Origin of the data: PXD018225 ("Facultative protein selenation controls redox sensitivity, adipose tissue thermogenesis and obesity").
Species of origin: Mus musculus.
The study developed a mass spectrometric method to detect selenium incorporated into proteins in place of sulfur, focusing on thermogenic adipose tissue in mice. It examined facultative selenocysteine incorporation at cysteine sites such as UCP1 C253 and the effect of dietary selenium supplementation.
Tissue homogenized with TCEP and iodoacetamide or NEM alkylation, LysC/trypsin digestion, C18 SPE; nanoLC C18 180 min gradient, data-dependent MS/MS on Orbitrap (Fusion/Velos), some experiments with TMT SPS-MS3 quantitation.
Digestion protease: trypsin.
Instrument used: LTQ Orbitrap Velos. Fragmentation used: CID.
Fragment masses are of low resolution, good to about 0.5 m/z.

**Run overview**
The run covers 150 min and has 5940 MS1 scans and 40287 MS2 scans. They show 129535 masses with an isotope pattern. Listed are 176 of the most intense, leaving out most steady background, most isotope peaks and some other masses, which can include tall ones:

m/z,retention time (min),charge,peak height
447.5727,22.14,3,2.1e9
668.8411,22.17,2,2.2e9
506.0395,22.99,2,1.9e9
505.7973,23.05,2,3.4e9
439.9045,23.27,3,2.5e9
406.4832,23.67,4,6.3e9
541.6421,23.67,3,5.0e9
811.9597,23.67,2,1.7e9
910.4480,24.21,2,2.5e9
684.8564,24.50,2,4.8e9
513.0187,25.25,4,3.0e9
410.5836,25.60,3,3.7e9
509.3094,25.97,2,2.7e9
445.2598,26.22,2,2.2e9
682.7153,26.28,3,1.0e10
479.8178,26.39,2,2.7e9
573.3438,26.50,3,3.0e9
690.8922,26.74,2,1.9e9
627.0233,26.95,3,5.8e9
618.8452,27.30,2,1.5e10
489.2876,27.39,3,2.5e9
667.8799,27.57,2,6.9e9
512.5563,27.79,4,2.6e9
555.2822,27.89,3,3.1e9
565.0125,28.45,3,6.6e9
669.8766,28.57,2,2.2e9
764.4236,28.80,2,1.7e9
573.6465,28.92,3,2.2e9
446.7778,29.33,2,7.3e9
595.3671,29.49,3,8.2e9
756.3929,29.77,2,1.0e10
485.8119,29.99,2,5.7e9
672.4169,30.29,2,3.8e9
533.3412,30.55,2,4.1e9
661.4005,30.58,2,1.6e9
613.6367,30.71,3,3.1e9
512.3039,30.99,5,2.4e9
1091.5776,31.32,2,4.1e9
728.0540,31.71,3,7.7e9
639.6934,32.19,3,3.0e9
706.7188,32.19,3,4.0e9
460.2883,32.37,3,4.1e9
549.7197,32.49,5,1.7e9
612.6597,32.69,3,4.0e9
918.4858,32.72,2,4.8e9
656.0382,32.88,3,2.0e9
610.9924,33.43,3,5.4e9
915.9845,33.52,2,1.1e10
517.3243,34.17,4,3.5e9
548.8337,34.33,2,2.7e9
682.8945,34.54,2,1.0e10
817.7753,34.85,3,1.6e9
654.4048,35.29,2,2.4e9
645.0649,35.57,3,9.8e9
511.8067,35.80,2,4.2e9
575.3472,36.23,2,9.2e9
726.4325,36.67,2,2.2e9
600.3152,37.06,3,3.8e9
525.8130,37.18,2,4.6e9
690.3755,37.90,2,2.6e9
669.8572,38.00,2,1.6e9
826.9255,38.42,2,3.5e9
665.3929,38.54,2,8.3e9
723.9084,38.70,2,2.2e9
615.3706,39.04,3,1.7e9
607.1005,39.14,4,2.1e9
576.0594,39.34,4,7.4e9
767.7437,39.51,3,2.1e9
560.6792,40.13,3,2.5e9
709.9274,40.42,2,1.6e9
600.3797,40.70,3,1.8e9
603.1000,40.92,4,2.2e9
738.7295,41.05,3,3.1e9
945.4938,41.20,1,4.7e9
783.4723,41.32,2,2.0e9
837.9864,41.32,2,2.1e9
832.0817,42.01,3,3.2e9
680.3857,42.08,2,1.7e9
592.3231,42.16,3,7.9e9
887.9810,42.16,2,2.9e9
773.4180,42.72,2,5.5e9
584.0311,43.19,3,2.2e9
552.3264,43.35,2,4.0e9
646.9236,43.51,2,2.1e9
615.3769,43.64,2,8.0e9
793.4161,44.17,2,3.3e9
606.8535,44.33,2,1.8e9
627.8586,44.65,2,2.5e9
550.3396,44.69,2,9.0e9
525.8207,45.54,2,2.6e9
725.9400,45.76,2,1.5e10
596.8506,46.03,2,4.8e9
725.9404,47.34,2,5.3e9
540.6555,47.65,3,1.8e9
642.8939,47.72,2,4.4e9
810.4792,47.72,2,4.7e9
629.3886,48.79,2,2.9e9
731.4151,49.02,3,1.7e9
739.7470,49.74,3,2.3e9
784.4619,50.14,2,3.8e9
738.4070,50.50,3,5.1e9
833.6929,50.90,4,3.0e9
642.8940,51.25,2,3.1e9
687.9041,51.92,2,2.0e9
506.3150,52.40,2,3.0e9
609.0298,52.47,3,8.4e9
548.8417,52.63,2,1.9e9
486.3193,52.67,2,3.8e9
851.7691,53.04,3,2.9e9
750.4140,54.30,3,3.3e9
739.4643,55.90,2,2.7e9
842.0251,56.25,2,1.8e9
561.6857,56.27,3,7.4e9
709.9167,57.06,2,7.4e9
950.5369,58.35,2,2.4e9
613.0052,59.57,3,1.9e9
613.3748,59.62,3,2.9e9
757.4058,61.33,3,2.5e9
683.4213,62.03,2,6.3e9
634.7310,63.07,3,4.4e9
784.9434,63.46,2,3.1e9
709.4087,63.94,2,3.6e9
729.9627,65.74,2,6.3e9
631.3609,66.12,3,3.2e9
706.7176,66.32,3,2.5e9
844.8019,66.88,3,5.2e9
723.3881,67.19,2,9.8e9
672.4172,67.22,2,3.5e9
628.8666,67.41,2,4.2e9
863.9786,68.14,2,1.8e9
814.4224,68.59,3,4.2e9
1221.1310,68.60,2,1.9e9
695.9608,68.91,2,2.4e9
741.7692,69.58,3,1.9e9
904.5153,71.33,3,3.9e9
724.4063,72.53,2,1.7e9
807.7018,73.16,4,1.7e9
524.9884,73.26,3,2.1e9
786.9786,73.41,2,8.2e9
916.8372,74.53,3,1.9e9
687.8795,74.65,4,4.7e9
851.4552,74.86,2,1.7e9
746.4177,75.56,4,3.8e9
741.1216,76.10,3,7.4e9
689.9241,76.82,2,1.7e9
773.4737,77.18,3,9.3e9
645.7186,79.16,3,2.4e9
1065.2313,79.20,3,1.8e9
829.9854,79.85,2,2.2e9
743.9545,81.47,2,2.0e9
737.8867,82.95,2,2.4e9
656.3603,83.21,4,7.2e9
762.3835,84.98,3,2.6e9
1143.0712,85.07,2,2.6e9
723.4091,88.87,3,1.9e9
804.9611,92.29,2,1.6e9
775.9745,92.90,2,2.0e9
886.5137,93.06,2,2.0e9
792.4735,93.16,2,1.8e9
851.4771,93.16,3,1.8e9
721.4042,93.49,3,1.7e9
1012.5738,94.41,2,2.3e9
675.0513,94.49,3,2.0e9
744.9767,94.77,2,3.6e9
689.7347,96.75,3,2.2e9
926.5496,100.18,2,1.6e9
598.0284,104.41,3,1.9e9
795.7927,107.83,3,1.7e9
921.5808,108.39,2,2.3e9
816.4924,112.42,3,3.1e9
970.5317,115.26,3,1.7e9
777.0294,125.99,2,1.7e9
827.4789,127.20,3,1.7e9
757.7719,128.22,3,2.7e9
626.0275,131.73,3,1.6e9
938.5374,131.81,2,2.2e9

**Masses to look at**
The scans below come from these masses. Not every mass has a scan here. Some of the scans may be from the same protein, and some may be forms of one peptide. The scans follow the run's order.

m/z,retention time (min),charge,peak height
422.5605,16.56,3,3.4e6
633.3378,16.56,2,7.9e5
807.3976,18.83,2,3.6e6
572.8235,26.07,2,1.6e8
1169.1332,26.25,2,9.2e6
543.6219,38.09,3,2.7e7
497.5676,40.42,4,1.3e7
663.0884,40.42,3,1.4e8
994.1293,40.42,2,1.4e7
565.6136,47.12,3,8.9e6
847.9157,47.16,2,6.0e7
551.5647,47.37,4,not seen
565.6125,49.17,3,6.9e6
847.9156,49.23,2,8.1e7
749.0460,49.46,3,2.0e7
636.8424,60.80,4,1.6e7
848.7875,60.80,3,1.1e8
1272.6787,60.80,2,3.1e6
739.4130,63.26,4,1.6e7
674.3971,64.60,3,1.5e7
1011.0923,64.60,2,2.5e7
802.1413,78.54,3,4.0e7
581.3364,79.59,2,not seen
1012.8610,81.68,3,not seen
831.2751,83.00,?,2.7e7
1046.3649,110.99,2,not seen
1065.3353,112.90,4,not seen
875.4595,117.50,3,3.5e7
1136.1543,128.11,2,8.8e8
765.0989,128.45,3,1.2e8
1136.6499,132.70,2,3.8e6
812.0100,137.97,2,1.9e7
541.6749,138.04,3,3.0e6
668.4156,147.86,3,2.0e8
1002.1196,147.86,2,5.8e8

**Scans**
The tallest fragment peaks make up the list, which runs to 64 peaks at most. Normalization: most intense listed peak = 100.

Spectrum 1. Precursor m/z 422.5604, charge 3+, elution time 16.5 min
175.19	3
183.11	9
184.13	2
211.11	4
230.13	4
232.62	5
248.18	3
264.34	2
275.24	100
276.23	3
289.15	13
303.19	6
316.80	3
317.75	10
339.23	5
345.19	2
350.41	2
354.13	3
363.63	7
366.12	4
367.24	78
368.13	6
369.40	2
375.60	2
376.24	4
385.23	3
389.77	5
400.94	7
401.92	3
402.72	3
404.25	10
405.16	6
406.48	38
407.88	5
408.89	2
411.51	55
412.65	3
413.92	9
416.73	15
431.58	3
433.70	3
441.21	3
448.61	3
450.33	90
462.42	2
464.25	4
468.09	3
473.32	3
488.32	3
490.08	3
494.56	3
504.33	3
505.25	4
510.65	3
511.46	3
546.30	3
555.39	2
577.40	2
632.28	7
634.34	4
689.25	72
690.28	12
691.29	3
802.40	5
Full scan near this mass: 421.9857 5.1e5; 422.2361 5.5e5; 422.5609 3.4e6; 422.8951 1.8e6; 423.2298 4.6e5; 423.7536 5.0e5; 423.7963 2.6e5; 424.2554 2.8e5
Annotated peaks: y1 = 175.19; y3 = 303.19; y4 = 404.25; y5 = 632.28; y6 = 689.25; y6^2+ = 345.19; y7 = 802.40; y8^2+ = 450.33; b1 = 367.24; b2 = 464.25; b3 = 577.40; b3^2+ = 289.15; b4 = 634.34; b4^2+ = 317.75; b8^2+ = 546.30; a1 = 339.23; precursor-H2O^3+ = 416.73; b1 isotope = 368.13; y6 isotope = 690.28
Top hit: (tmt)-HPLGC(nem)TGAR - 99%
Protein: 3-ketoacyl-CoA thiolase A, peroxisomal (Acaa1a, Q921H8) (or a close relative)

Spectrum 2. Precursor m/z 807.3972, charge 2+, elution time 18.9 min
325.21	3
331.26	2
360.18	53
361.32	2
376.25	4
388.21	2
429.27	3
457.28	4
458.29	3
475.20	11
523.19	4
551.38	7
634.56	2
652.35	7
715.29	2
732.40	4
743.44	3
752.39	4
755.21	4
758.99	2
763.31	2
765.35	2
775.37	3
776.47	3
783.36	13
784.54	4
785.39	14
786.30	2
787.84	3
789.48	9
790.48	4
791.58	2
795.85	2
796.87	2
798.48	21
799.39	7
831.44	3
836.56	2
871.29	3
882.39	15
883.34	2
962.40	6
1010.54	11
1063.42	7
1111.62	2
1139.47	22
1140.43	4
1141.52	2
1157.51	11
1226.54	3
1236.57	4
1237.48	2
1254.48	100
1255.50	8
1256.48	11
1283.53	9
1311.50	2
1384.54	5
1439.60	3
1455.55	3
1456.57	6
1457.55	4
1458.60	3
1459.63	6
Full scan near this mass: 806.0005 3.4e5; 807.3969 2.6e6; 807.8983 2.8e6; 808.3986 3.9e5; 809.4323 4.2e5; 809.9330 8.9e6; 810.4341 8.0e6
Annotated peaks: y4 = 475.20; y6 = 732.40; y7 = 831.44; y8 = 962.40; y9 = 1063.42; y11 = 1283.53; b1 = 331.26; b2 = 388.21; b3 = 551.38; b4 = 652.35; b5 = 783.36; b6 = 882.39; b7 = 1010.54; b8 = 1139.47; b9 = 1254.48; b10 = 1311.50; b11 = 1439.60; y4-H2O = 457.28; y6-NH3 = 715.29; b5-H2O = 765.35; b9-H2O = 1236.57; a8 = 1111.62; y3 or a2 = 360.18; precursor-H2O^2+ = 798.48; b5 isotope = 784.54; b6 isotope = 883.34; b8 isotope = 1140.43; b9 isotope = 1255.50
Top hit: (tmt)-TGYTMVQEN(deam)GQR - 99%
Protein: RNA-binding protein 47 (Rbm47, Q91WT8)

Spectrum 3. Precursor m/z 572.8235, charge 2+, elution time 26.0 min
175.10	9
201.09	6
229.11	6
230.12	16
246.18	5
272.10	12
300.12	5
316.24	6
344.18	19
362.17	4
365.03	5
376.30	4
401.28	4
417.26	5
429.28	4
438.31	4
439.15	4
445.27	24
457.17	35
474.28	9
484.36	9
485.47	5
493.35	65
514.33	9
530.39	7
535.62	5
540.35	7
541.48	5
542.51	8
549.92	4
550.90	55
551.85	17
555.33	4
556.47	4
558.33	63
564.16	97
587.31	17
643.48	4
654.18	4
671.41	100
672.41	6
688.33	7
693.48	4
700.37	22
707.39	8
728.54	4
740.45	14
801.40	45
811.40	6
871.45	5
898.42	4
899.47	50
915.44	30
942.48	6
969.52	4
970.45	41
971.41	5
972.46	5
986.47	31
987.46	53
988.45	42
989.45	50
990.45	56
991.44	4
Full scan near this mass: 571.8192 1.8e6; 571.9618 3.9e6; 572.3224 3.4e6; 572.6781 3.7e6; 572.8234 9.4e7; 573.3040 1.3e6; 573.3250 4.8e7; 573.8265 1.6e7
Annotated peaks: y1 = 175.10; y2 = 246.18; y3 = 474.28; y4 = 587.31; y5 = 688.33; b3 = 558.33; b4 = 671.41; b5 = 899.47; b6 = 970.45; y2-NH3 = 229.11; b3-H2O = 540.35; a2 = 429.28; a3 = 530.39; a5 = 871.45; a6 = 942.48; b2 or y3-NH3 = 457.17; precursor-H2O^2+ = 564.16; b4 isotope = 672.41; b6 isotope = 971.41
Top hit: (tmt)-LNTLC(nem)AR - 65%; alternatively (tmt)-NLTLC(nem)AR - 30%
The order of two neighbouring residues is in doubt.
Protein: Retinoblastoma-associated protein (Rb1, P13405), if the peptide is right

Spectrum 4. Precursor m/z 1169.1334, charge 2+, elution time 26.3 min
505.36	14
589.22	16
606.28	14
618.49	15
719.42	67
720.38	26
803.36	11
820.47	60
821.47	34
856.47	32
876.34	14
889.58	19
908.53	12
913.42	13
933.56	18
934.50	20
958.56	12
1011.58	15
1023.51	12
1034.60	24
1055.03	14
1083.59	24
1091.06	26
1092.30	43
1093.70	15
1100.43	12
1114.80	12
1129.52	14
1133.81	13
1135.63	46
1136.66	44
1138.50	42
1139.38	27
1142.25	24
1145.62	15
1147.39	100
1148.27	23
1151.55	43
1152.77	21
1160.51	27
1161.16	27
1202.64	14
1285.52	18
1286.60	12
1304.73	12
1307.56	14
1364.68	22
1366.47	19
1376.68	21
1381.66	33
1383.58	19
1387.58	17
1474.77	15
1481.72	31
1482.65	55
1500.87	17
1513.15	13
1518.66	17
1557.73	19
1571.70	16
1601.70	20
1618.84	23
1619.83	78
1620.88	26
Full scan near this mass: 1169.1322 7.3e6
Annotated peaks: y3 = 618.49; y5 = 820.47; y6 = 933.56; y7 = 1034.60; y8 = 1135.63; y11 = 1481.72; b3 = 505.36; b4 = 606.28; b6 = 856.47; b9 = 1202.64; b11-NH3 = 1387.58; a11 = 1376.68; y4 or b5 = 719.42; y12 or b13 = 1618.84; y5 isotope = 821.47
Top hit: (tmt)-STSTLHTNMTTLTTNQK(tmt) - 99%
Protein: NADH-ubiquinone oxidoreductase chain 5 (Mtnd5, P03921)

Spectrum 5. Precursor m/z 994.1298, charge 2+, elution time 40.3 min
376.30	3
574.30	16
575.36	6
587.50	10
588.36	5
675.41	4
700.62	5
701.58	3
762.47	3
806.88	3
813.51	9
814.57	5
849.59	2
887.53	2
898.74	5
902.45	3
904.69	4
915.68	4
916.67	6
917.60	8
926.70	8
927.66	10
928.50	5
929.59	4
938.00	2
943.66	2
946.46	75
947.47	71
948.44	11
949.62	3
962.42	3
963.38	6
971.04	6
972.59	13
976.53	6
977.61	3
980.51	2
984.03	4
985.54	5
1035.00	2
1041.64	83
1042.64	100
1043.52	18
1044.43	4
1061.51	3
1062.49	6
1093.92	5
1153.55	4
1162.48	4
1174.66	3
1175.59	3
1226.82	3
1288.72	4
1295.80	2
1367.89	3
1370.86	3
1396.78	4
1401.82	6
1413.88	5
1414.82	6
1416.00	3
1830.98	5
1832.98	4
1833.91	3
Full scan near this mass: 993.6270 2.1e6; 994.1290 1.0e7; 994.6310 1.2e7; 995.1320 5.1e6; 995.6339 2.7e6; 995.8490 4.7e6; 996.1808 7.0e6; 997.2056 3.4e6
Annotated peaks: y1 = 376.30; y3 = 574.30; y4 = 675.41; y5 = 762.47; y7 = 946.46; y8 = 1061.51; y9 = 1174.66; b1 = 587.50; b3 = 813.51; b4 = 926.70; b5 = 1041.64; b9 = 1413.88; b8-NH3 = 1295.80; b9-NH3 = 1396.78; a4 = 898.74; y3 isotope = 575.36; b1 isotope = 588.36; b3 isotope = 814.57
Top hit: (tmt)-K(tmt)LLLDPSSTPTK(tmt) - 99%
Protein: Ragulator complex protein LAMTOR1 (Lamtor1, Q9CQ22)

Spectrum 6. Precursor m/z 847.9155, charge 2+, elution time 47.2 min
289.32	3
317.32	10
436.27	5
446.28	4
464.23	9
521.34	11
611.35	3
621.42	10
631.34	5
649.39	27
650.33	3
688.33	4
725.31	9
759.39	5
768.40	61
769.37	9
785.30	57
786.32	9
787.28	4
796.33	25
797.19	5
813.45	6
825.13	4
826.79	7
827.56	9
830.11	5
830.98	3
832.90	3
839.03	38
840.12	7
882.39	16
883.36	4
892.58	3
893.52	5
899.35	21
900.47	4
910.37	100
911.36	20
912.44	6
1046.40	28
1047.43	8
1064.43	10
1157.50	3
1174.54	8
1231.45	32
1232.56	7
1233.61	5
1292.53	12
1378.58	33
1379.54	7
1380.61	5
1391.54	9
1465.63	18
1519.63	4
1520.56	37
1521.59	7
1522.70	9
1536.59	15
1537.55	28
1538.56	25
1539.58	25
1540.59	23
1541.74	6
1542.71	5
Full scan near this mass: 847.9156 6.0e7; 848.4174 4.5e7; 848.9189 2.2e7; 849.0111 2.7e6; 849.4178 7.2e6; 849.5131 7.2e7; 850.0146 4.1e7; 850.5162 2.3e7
Annotated peaks: y5 = 688.33; y6 = 785.30; y7 = 899.35; y8 = 1046.40; y9 = 1174.54; y10 = 1231.45; y11 = 1378.58; b1 = 317.32; b2 = 464.23; b3 = 521.34; b4 = 649.39; b5 = 796.33; b6 = 910.37; b8 = 1064.43; b9 = 1292.53; b10 = 1391.54; b11 = 1520.56; y9-NH3 = 1157.50; b2-H2O = 446.28; b6-NH3 = 893.52; a2 = 436.27; a4 = 621.42; a5 = 768.40; a6 or y7-NH3 = 882.39; precursor-H2O^2+ = 839.03; b4 isotope = 650.33; y6 isotope = 786.32; b5 isotope = 797.19; y7 isotope = 900.47; b6 isotope = 911.36; y10 isotope = 1232.56; y11 isotope = 1379.54; b11 isotope = 1521.59
Top hit: (tmt)-SFGQFNPGC(nem)VER - 99%
Protein: RNA-binding protein 47 (Rbm47, Q91WT8)

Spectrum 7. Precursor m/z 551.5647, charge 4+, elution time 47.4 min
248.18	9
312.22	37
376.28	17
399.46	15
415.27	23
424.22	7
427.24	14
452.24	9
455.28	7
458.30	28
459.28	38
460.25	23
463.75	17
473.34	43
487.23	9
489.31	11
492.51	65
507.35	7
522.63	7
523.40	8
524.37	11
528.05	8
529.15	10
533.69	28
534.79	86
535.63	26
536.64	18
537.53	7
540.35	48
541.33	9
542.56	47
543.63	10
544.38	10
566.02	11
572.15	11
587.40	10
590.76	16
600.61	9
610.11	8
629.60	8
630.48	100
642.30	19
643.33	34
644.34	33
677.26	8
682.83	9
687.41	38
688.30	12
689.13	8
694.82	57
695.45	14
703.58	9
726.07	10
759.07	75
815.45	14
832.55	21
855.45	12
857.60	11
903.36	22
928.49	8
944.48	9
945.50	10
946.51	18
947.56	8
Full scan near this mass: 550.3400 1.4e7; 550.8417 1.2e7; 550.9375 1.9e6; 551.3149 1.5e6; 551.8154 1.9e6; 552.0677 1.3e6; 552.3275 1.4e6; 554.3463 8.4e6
Annotated peaks: y2 = 312.22; y3 = 427.24; y4 = 540.35; y5 = 687.41; y6 = 815.45; y7 = 944.48; y11^3+ = 459.28; b1 = 587.40; b3^2+ = 415.27; b5^2+ = 492.51; b7^2+ = 630.48; b8^2+ = 694.82; b9^2+ = 759.07; b10^2+ = 832.55; b12^2+ = 946.51; b13^3+ = 677.26; y4 isotope = 541.33; y5 isotope = 688.30
Top hit: (tmt)-K(tmt)IEPGLYEQFIDHR - 99%
Protein: A-kinase anchor protein 7 isoform gamma (Akap7, Q7TN79)

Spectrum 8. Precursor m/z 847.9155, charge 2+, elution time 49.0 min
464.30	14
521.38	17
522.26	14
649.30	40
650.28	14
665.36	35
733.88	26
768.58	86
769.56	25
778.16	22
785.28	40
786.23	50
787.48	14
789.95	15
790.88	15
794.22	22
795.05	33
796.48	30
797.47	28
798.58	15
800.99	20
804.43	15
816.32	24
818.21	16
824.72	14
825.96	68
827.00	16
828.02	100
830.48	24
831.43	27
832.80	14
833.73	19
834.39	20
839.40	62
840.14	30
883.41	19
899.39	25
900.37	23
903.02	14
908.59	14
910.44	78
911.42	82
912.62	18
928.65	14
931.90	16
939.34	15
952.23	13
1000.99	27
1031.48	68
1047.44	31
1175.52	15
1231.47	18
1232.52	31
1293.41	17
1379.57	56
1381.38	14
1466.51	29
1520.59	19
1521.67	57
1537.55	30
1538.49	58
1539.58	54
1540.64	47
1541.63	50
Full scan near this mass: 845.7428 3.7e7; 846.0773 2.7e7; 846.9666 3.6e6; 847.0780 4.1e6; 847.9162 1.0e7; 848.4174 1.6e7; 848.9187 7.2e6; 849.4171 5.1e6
The same precursor as scan 6, but 2 min later. Shared peaks include scan 6's b3, b4, b5, b6, b11, y6, y7 and y10.
Annotated peaks: y6 = 785.28; y7 = 899.39; y10 = 1231.47; b2 = 464.30; b3 = 521.38; b4 = 649.30; b5 = 796.48; b6 = 910.44; b11 = 1520.59; b4 isotope = 650.28
Top hit: (tmt)-SFGQFNPGC(nem)VER - 99%
Protein: RNA-binding protein 47 (Rbm47, Q91WT8)

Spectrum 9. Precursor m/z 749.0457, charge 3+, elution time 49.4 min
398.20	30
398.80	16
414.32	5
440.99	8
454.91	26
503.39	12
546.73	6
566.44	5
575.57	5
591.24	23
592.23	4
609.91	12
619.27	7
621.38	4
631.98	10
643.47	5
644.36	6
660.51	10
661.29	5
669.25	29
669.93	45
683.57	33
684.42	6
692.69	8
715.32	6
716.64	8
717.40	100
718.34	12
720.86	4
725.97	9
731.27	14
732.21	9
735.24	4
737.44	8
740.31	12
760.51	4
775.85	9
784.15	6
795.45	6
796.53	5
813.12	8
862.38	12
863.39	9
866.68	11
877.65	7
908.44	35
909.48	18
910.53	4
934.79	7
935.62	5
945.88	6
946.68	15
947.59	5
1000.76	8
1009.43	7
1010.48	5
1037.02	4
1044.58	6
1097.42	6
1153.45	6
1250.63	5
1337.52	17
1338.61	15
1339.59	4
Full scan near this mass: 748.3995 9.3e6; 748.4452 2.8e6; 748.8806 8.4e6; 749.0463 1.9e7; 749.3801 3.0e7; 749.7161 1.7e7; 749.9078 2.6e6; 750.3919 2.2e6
Annotated peaks: y7 = 862.38; y8 = 1009.43; y10 = 1153.45; y12 = 1337.52; y12^2+ = 669.25; y13^2+ = 725.97; b2 = 414.32; b5 = 795.45; b5^2+ = 398.20; b6 = 908.44; b6^2+ = 454.91; b7^2+ = 503.39; b8^2+ = 546.73; b11^2+ = 692.69; b13^2+ = 813.12; b14^2+ = 877.65; b16^2+ = 1000.76; y6-H2O = 731.27; b10-H2O^2+ = 609.91; b11-H2O^2+ = 683.57; y6-H2O isotope = 732.21; b6 isotope = 909.48; y8 isotope = 1010.48; y12 isotope = 1338.61
Top hit: (tmt)-ALHEDLPSGSFIQEDMAR - 99%
Protein: Sushi, von Willebrand factor type A, EGF and pentraxin domain-containing protein 1 (Svep1, A2AVA0)

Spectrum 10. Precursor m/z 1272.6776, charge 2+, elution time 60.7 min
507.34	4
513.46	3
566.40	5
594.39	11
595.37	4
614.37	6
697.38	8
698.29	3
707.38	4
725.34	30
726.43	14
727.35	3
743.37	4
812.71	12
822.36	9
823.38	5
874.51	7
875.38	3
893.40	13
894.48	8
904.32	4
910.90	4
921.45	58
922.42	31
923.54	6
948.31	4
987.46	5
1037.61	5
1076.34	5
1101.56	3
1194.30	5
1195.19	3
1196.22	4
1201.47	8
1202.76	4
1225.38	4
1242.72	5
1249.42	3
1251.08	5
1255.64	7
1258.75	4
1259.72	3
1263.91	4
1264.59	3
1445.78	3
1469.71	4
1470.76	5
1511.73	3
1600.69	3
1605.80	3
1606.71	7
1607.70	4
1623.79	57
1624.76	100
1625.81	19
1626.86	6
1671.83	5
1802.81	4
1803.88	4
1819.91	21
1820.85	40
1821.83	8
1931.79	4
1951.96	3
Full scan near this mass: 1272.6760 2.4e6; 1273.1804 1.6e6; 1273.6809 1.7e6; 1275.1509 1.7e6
Annotated peaks: y2 = 513.46; y3 = 614.37; y4 = 743.37; y5 = 874.51; y6 = 987.46; y8 = 1201.47; y9 = 1258.75; y11 = 1469.71; y13 = 1623.79; y13^2+ = 812.71; y15 = 1819.91; b2 = 507.34; b3 = 594.39; b4 = 725.34; b5 = 822.36; b6 = 921.45; y13-H2O = 1605.80; b4-H2O = 707.38; b6-NH3 = 904.32; a3 = 566.40; a4 = 697.38; a6 = 893.40; b3 isotope = 595.37; b4 isotope = 726.43; b5 isotope = 823.38; y5 isotope = 875.38; b6 isotope = 922.42; y9 isotope = 1259.72
Top hit: (tmt)-YNSMPVPGPNGTILMETHK(tmt) - 99%
Protein: High affinity copper uptake protein 1 (Slc31a1, Q8K211)

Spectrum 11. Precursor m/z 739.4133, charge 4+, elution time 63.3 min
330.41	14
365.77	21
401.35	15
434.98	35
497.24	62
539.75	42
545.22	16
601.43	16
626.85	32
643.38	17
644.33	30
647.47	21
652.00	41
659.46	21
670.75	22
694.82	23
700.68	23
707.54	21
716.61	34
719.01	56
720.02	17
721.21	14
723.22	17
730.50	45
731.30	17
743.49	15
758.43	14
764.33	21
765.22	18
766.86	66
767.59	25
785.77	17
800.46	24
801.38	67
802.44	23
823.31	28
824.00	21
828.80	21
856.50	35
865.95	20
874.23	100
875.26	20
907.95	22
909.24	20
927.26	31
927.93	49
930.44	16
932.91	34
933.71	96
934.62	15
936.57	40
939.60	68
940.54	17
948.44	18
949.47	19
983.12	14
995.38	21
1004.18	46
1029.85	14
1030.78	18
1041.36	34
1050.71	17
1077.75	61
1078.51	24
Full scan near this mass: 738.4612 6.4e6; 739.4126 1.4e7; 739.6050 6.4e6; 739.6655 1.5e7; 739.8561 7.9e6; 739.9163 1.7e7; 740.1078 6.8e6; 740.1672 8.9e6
Annotated peaks: y7^2+ = 652.00; y8^2+ = 716.61; y10^2+ = 824.00; y11^2+ = 874.23; y12^2+ = 939.60; y12^3+ = 626.85; y13^2+ = 1004.18; y14^3+ = 719.01; b3 = 545.22; b4 = 659.46; b5 = 730.50; b6 = 801.38; b7 = 948.44; b19^3+ = 927.93; y14^2+ or b8 = 1077.75; b6 isotope = 802.44
Top hit: (tmt)-ESVNAAFEMTLTEGNK(tmt)LEK(tmt)R - 99%
Protein: Enoyl-CoA hydratase, mitochondrial (Echs1, Q8BH95)

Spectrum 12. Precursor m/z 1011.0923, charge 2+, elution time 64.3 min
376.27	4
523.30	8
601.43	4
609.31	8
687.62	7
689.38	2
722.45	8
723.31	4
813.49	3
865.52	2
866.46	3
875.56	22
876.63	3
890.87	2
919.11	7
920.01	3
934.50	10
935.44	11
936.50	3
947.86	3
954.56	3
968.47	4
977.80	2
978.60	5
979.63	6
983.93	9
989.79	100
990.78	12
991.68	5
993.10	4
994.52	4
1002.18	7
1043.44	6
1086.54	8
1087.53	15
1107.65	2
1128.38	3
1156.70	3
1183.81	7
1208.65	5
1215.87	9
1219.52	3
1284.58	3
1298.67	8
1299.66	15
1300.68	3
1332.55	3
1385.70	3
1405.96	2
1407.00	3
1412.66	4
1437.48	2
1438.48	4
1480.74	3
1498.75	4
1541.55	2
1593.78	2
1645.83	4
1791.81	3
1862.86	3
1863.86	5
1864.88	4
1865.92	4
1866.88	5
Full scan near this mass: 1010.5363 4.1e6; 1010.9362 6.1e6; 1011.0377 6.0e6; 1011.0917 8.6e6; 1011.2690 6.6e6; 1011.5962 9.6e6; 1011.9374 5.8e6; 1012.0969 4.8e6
Annotated peaks: y1 = 376.27; y2 = 523.30; y5 = 865.52; y6 = 978.60; y7 = 1107.65; y8 = 1208.65; y11^2+ = 875.56; y12^2+ = 919.11; y13^2+ = 954.56; b6 = 813.49; b8 = 1043.44; b9 = 1156.70; b10 = 1284.58; b11 = 1385.70; b12 = 1498.75; b13 = 1645.83; b12-H2O = 1480.74; precursor-H2O^2+ = 1002.18
Top hit: (ac)-AASPSK(tmt)TEIQTIFK(tmt) - 99%
Protein: ADP-ribosylation factor GTPase-activating protein 2 (Arfgap2, Q99K28)

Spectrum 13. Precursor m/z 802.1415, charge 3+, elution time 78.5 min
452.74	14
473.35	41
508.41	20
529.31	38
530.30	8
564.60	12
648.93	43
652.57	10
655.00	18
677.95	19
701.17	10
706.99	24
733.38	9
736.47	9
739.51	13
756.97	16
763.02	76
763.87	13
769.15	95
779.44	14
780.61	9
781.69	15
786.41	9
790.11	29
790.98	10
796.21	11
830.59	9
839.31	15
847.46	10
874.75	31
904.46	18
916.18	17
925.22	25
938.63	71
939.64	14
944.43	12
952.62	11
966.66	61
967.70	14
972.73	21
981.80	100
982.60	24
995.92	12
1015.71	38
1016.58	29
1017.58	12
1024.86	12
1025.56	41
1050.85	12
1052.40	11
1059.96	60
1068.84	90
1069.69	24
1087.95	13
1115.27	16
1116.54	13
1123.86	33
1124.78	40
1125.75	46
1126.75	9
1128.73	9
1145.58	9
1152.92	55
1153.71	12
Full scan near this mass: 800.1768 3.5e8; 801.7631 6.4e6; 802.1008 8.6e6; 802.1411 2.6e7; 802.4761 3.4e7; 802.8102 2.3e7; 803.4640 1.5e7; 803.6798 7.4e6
Annotated peaks: y2 = 473.35; y3 = 830.59; y5 = 1015.71; y6 = 1128.73; y13^2+ = 938.63; b3 = 529.31; b5 = 733.38; b6 = 847.46; b7 = 904.46; b9 = 1145.58; b14^2+ = 966.66; precursor-H2O^3+ = 796.21; b3 isotope = 530.30; y5 isotope = 1016.58
Top hit: (tmt)-ALDFGNGLQMLGQK(tmt)PK(tmt) - 99%
Protein: Fatty acid CoA ligase Acsl3 (Acsl3, Q9CZW4)

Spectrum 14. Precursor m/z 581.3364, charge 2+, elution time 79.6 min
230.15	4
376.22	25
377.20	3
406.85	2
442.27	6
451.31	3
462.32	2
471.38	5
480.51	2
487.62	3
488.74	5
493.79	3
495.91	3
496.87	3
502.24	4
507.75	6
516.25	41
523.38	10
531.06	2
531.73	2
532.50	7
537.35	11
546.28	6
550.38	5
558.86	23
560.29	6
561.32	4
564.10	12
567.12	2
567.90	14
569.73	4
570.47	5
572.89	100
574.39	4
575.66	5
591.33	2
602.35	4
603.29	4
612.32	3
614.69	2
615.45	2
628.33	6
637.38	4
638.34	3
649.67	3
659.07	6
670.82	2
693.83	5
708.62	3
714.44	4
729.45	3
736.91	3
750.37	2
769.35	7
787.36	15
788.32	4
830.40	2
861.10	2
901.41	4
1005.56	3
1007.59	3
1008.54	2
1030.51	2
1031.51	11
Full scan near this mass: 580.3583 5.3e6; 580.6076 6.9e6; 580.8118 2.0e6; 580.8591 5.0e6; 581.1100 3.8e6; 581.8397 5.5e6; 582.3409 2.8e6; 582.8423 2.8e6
Annotated peaks: no assignments
Top hit: unknown

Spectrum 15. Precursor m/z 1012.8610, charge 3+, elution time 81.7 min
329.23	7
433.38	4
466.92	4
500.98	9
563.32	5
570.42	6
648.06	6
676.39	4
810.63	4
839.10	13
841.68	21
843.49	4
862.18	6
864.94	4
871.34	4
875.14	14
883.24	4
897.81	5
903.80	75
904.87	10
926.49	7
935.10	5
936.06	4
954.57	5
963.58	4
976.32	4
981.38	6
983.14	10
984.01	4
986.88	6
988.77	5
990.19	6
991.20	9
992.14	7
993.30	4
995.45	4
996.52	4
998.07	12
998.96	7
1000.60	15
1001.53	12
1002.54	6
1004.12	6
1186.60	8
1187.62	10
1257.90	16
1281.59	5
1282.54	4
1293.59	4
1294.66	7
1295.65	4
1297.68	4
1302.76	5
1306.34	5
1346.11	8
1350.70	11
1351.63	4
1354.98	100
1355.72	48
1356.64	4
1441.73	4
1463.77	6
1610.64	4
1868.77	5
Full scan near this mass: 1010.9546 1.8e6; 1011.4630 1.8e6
Annotated peaks: y2 = 433.38; y3 = 570.42; y6 = 1000.60; y6^2+ = 500.98; y8 = 1186.60; y20^2+ = 1257.90; y20^3+ = 839.10; y21^2+ = 1306.34; y21^3+ = 871.34; y22^2+ = 1354.98; b1 = 329.23; b10 = 1281.59; b14^2+ = 862.18; b16^2+ = 954.57; b21^2+ = 1302.76; y14-H2O^2+ = 935.10; b12-H2O = 1463.77; b21-H2O^2+ = 1293.59; y22^3+ or y5 = 903.80; b10 isotope = 1282.54
Top hit: (tmt)-VPPPPQSMSMAEQLQGEPWFHGK(tmt) - 90%
Protein: SHC-transforming protein 1 (Shc1, P98083)

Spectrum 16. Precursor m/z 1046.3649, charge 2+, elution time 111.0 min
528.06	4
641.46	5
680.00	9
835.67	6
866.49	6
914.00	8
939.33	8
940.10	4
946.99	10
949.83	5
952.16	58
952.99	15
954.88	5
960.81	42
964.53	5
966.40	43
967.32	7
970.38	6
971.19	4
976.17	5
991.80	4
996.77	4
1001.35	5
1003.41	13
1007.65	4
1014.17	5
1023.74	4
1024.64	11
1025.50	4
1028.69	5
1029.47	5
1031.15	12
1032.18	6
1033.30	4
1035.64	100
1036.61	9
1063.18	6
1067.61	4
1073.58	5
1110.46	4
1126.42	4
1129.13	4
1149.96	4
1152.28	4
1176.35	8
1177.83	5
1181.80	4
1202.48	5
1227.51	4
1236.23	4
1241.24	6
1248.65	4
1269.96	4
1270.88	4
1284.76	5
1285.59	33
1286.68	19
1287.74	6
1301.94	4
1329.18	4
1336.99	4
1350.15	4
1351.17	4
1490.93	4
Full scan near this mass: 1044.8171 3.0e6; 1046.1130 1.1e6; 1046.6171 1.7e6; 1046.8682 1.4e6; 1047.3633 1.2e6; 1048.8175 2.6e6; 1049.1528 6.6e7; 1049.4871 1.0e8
Annotated peaks: no assignments
Top hit: unassigned

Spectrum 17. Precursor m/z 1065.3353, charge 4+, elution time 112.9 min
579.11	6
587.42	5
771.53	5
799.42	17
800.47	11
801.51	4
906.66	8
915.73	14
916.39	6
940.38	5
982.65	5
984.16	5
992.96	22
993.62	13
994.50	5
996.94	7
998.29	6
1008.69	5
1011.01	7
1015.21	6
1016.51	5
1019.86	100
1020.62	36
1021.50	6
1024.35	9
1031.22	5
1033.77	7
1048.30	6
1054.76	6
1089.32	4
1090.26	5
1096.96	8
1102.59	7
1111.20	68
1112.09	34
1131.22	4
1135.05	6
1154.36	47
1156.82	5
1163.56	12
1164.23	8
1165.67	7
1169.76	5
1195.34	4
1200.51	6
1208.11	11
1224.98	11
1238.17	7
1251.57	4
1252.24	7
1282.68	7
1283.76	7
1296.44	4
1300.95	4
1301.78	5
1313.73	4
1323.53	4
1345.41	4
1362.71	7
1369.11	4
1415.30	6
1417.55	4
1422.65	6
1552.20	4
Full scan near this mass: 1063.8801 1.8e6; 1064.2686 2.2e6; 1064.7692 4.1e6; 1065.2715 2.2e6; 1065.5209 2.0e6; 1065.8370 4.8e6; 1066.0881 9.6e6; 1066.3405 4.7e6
Annotated peaks: y7 = 771.53; y11 = 1169.76; y12 = 1282.68; y17^2+ = 1019.86; y27^3+ = 1154.36; b5 = 799.42; b6 = 1156.82; b12^2+ = 915.73; b15^2+ = 1111.20; b20^3+ = 992.96; b25^3+ = 1163.56; y29^3+ or b27^3+ = 1224.98; b5 isotope = 800.47
Top hit: (tmt)-QQTPDK(tmt)PSPNMFYIDPEK(tmt)GDIVTVVSPALLDR - 90%
Protein: Cadherin-13 (Cdh13, Q9WTR5)

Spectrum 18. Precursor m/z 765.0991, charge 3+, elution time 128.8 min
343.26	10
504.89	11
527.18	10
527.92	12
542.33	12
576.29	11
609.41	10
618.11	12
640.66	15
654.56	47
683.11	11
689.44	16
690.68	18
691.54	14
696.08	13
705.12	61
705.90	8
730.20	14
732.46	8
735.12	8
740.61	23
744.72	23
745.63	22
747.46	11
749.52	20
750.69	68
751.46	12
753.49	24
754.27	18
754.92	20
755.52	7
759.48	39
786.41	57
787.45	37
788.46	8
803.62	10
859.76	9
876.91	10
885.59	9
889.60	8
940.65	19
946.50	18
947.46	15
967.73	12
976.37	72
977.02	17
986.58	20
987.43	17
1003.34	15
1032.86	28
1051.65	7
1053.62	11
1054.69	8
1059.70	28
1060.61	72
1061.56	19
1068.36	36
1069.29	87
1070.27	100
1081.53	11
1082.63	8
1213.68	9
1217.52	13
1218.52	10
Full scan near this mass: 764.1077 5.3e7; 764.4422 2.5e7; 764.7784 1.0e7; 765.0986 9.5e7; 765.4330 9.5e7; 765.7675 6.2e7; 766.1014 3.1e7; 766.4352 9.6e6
Annotated peaks: y5 = 576.29; y7 = 786.41; y8 = 885.59; y9 = 986.58; y11^2+ = 618.11; y16^2+ = 876.91; y17^2+ = 940.65; y18^2+ = 976.37; b1 = 343.26; b3 = 542.33; b6 = 889.60; b7 = 946.50; b8 = 1059.70; b10^2+ = 654.56; b11^2+ = 705.12; b14^2+ = 859.76; b17^2+ = 1003.34; b11-H2O^2+ = 696.08; y6 or b4 = 689.44; precursor-H2O^3+ = 759.48; y7 isotope = 787.45
Top hit: (tmt)-IAQFLSGIPETVPLSTVNR plus a sodium ion in place of a proton (+21.982 Da), site not determined - 90%
Protein: 3-ketoacyl-CoA thiolase A, peroxisomal (Acaa1a, Q921H8) (or a close relative)

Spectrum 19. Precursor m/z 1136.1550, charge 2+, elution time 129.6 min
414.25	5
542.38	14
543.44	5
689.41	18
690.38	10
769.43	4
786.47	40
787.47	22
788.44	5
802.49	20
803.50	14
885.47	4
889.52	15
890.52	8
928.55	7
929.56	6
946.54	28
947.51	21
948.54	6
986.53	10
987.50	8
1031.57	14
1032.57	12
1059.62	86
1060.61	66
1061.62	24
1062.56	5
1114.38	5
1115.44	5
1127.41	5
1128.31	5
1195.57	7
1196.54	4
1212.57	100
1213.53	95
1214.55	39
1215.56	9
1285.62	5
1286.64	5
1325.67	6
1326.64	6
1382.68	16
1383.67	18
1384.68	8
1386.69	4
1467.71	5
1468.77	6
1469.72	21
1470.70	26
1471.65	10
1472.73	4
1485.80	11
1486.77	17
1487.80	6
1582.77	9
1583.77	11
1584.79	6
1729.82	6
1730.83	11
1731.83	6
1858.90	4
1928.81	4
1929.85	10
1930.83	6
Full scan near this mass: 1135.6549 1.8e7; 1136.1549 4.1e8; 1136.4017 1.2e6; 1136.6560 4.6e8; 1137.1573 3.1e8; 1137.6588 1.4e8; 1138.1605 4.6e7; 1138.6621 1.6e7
Relative to scan 18, the neutral mass is about 21.98 Da lighter. Shared peaks include that scan's b3, b6, b7, b8, y7, y8 and y9.
Annotated peaks: y7 = 786.47; y8 = 885.47; y9 = 986.53; y10 = 1115.44; y11 = 1212.57; y12 = 1325.67; y13 = 1382.68; y14 = 1469.72; y15 = 1582.77; y16 = 1729.82; b2 = 414.25; b3 = 542.38; b5 = 802.49; b6 = 889.52; b7 = 946.54; b8 = 1059.62; b10 = 1285.62; b11 = 1386.69; b12 = 1485.80; y7-NH3 = 769.43; y11-NH3 = 1195.57; b7-H2O = 928.55; b12-H2O = 1467.71; b12-NH3 = 1468.77; a8 = 1031.57; y6 or b4 = 689.41; b3 isotope = 543.44; y7 isotope = 787.47; b6 isotope = 890.52; b7 isotope = 947.51; y9 isotope = 987.50; b8 isotope = 1060.61; y11-NH3 isotope = 1196.54; y11 isotope = 1213.53; y12 isotope = 1326.64
Top hit: (tmt)-IAQFLSGIPETVPLSTVNR - 99%
Protein: 3-ketoacyl-CoA thiolase A, peroxisomal (Acaa1a, Q921H8) (or a close relative)

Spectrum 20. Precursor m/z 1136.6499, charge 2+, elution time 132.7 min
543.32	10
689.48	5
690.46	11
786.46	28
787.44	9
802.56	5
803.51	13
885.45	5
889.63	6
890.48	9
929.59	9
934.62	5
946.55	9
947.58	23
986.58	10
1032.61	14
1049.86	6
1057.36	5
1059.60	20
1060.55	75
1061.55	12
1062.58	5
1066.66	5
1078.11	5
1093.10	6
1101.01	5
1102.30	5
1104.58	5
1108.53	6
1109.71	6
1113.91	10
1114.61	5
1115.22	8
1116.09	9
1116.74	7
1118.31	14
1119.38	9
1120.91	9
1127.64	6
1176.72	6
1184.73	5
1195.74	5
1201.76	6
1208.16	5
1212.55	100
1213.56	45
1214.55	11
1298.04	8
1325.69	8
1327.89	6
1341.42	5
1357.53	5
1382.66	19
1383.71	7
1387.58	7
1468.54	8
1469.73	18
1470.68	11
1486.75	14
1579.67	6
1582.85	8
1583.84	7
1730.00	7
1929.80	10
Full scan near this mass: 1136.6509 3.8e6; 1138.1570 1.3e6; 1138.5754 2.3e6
Compared with scan 19, the neutral mass is about 0.99 Da heavier. Shared peaks include scan 19's y8, y9, y11, y12, y13, y14, y15 and y16.
Annotated peaks: y6 = 689.48; y8 = 885.45; y9 = 986.58; y11 = 1212.55; y12 = 1325.69; y13 = 1382.66; y14 = 1469.73; y15 = 1582.85; y16 = 1730.00; y18 = 1929.80; b3 = 543.32; b4 = 690.46; b5 = 803.51; b6 = 890.48; b7 = 947.58; b8 = 1060.55; b11 = 1387.58; b12 = 1486.75; y11-NH3 = 1195.74; b7-H2O = 929.59; a8 = 1032.61; y7 or b5-NH3 = 786.46; precursor-H2O^2+ = 1127.64; b8 isotope = 1061.55; y11 isotope = 1213.56; y13 isotope = 1383.71; y14 isotope = 1470.68
Top hit: (tmt)-IAQ(deam)FLSGIPETVPLSTVNR - 95%
Protein: 3-ketoacyl-CoA thiolase A, peroxisomal (Acaa1a, Q921H8) (or a close relative)

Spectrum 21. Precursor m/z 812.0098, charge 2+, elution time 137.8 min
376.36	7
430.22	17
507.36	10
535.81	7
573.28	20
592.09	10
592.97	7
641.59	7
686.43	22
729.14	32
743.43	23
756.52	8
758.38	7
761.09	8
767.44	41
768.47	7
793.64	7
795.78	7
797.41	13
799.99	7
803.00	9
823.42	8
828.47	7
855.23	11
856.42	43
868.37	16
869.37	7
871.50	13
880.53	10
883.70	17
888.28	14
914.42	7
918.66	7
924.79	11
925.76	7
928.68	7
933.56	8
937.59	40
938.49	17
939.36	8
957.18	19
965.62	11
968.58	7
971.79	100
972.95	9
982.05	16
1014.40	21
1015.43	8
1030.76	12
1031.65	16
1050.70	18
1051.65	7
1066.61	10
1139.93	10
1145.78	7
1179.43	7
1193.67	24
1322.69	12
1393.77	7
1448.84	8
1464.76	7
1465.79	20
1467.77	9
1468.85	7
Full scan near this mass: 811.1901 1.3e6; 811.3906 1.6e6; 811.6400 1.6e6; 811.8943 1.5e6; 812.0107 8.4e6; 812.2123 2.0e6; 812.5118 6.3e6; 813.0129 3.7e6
Annotated peaks: y7 = 767.44; y8 = 880.53; y9 = 937.59; y10 = 1050.70; y11 = 1193.67; y12 = 1322.69; b2 = 430.22; b3 = 573.28; b4 = 686.43; b5 = 743.43; b6 = 856.42; b8 = 1066.61; b12 = 1448.84; a6 = 828.47; precursor-H2O^2+ = 803.00; y7 isotope = 768.47; y9 isotope = 938.49; y10 isotope = 1051.65
Top hit: (tmt)-AEE(me)LGLPILGVLR - 90%
Protein: 3-ketoacyl-CoA thiolase A, peroxisomal (Acaa1a, Q921H8) (or a close relative)

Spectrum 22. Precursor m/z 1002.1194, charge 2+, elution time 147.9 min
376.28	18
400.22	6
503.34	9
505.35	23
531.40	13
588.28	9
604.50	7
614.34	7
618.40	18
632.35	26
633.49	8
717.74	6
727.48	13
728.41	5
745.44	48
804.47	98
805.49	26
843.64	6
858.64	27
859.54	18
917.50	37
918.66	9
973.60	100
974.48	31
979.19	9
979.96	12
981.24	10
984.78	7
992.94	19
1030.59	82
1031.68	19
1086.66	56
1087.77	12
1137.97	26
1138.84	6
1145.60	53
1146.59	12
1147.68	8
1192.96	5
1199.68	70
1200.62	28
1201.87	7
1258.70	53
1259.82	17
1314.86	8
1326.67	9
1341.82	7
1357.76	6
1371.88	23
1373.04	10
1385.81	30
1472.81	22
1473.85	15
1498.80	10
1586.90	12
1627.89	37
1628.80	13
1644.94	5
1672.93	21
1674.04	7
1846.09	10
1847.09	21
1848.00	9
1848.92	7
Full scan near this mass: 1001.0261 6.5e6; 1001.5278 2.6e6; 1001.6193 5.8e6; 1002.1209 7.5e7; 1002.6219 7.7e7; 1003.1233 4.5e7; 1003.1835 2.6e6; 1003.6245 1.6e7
Annotated peaks: y1 = 376.28; y2 = 505.35; y3 = 618.40; y4 = 804.47; y5 = 917.50; y6 = 1030.59; y7 = 1145.60; y8 = 1258.70; y9 = 1371.88; y10 = 1472.81; y12 = 1672.93; b3 = 531.40; b4 = 632.35; b5 = 745.44; b6 = 858.64; b7 = 973.60; b8 = 1086.66; b9 = 1199.68; b10 = 1385.81; b11 = 1498.80; b12 = 1627.89; b2-H2O = 400.22; b4-H2O = 614.34; b5-H2O = 727.48; a3 = 503.34; a4 = 604.50; a10 = 1357.76; precursor-H2O^2+ = 992.94; b4 isotope = 633.49; b5-H2O isotope = 728.41; y4 isotope = 805.49; b6 isotope = 859.54; y5 isotope = 918.66; b7 isotope = 974.48; y6 isotope = 1031.68; b8 isotope = 1087.77; y7 isotope = 1146.59; b9 isotope = 1200.62; y8 isotope = 1259.82; y9 isotope = 1373.04; y10 isotope = 1473.85; b12 isotope = 1628.80; y12 isotope = 1674.04
Top hit: (tmt)-TSLTLLDLIWLEK(tmt) - 99%
Protein: NADH-ubiquinone oxidoreductase chain 5 (Mtnd5, P03921)

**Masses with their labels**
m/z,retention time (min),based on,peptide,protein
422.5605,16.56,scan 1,(tmt)-HPLGC(nem)TGAR,Acaa1a (or a close relative)
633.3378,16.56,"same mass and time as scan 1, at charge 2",(tmt)-HPLGC(nem)TGAR,Acaa1a (or a close relative)
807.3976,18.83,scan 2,(tmt)-TGYTMVQEN(deam)GQR,Rbm47
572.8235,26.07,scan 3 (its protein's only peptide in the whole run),(tmt)-LNTLC(nem)AR (uncertain),"Rb1, if the peptide is right (rests on one peptide)"
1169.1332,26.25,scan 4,(tmt)-STSTLHTNMTTLTTNQK(tmt),Mtnd5
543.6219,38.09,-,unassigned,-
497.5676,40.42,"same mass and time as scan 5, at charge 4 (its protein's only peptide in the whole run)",(tmt)-K(tmt)LLLDPSSTPTK(tmt),Lamtor1 (rests on one peptide)
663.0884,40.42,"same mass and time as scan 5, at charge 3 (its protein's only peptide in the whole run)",(tmt)-K(tmt)LLLDPSSTPTK(tmt),Lamtor1 (rests on one peptide)
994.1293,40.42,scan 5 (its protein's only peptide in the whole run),(tmt)-K(tmt)LLLDPSSTPTK(tmt),Lamtor1 (rests on one peptide)
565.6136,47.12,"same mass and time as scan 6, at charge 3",(tmt)-SFGQFNPGC(nem)VER,Rbm47
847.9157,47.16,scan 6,(tmt)-SFGQFNPGC(nem)VER,Rbm47
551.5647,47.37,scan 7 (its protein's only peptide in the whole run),(tmt)-K(tmt)IEPGLYEQFIDHR,Akap7 (rests on one peptide)
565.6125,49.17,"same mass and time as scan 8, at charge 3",(tmt)-SFGQFNPGC(nem)VER,Rbm47
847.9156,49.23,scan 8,(tmt)-SFGQFNPGC(nem)VER,Rbm47
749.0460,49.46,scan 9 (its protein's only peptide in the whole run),(tmt)-ALHEDLPSGSFIQEDMAR,Svep1 (rests on one peptide)
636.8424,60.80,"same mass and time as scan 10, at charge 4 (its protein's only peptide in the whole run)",(tmt)-YNSMPVPGPNGTILMETHK(tmt),Slc31a1 (rests on one peptide)
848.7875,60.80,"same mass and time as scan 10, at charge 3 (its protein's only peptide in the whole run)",(tmt)-YNSMPVPGPNGTILMETHK(tmt),Slc31a1 (rests on one peptide)
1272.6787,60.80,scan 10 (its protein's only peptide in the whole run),(tmt)-YNSMPVPGPNGTILMETHK(tmt),Slc31a1 (rests on one peptide)
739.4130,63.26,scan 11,(tmt)-ESVNAAFEMTLTEGNK(tmt)LEK(tmt)R,Echs1
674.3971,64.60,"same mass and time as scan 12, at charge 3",(ac)-AASPSK(tmt)TEIQTIFK(tmt),Arfgap2
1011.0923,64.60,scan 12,(ac)-AASPSK(tmt)TEIQTIFK(tmt),Arfgap2
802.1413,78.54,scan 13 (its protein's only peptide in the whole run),(tmt)-ALDFGNGLQMLGQK(tmt)PK(tmt),Acsl3 (rests on one peptide)
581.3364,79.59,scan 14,unassigned,-
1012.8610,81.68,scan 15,(tmt)-VPPPPQSMSMAEQLQGEPWFHGK(tmt),Shc1
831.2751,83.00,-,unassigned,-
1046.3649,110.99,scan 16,unassigned,-
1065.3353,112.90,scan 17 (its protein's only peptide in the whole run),(tmt)-QQTPDK(tmt)PSPNMFYIDPEK(tmt)GDIVTVVSPALLDR,Cdh13 (rests on one peptide)
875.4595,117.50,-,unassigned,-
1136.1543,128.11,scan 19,(tmt)-IAQFLSGIPETVPLSTVNR,Acaa1a (or a close relative)
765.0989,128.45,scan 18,"(tmt)-IAQFLSGIPETVPLSTVNR plus a sodium ion in place of a proton (+21.982 Da), site not determined",Acaa1a (or a close relative)
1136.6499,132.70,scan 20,(tmt)-IAQ(deam)FLSGIPETVPLSTVNR,Acaa1a (or a close relative)
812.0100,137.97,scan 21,(tmt)-AEE(me)LGLPILGVLR,Acaa1a (or a close relative)
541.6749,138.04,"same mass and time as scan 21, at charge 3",(tmt)-AEE(me)LGLPILGVLR,Acaa1a (or a close relative)
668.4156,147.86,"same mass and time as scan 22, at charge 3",(tmt)-TSLTLLDLIWLEK(tmt),Mtnd5
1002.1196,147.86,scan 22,(tmt)-TSLTLLDLIWLEK(tmt),Mtnd5

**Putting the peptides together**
- Scans 1, 18, 19, 20 and 21: 3 peptides of 3-ketoacyl-CoA thiolase A, peroxisomal (Acaa1a, Q921H8). These scans cover residues 103-121, 293-305 and 377-385 of its 424 residues. Each could also come from a close relative.
- Scans 2, 6 and 8: 2 peptides of RNA-binding protein 47 (Rbm47, Q91WT8). These scans cover residues 42-53 and 265-276 of its 590 residues.
- Scans 4 and 22: 2 peptides of NADH-ubiquinone oxidoreductase chain 5 (Mtnd5, P03921). These scans cover residues 548-560 and 565-581 of its 607 residues.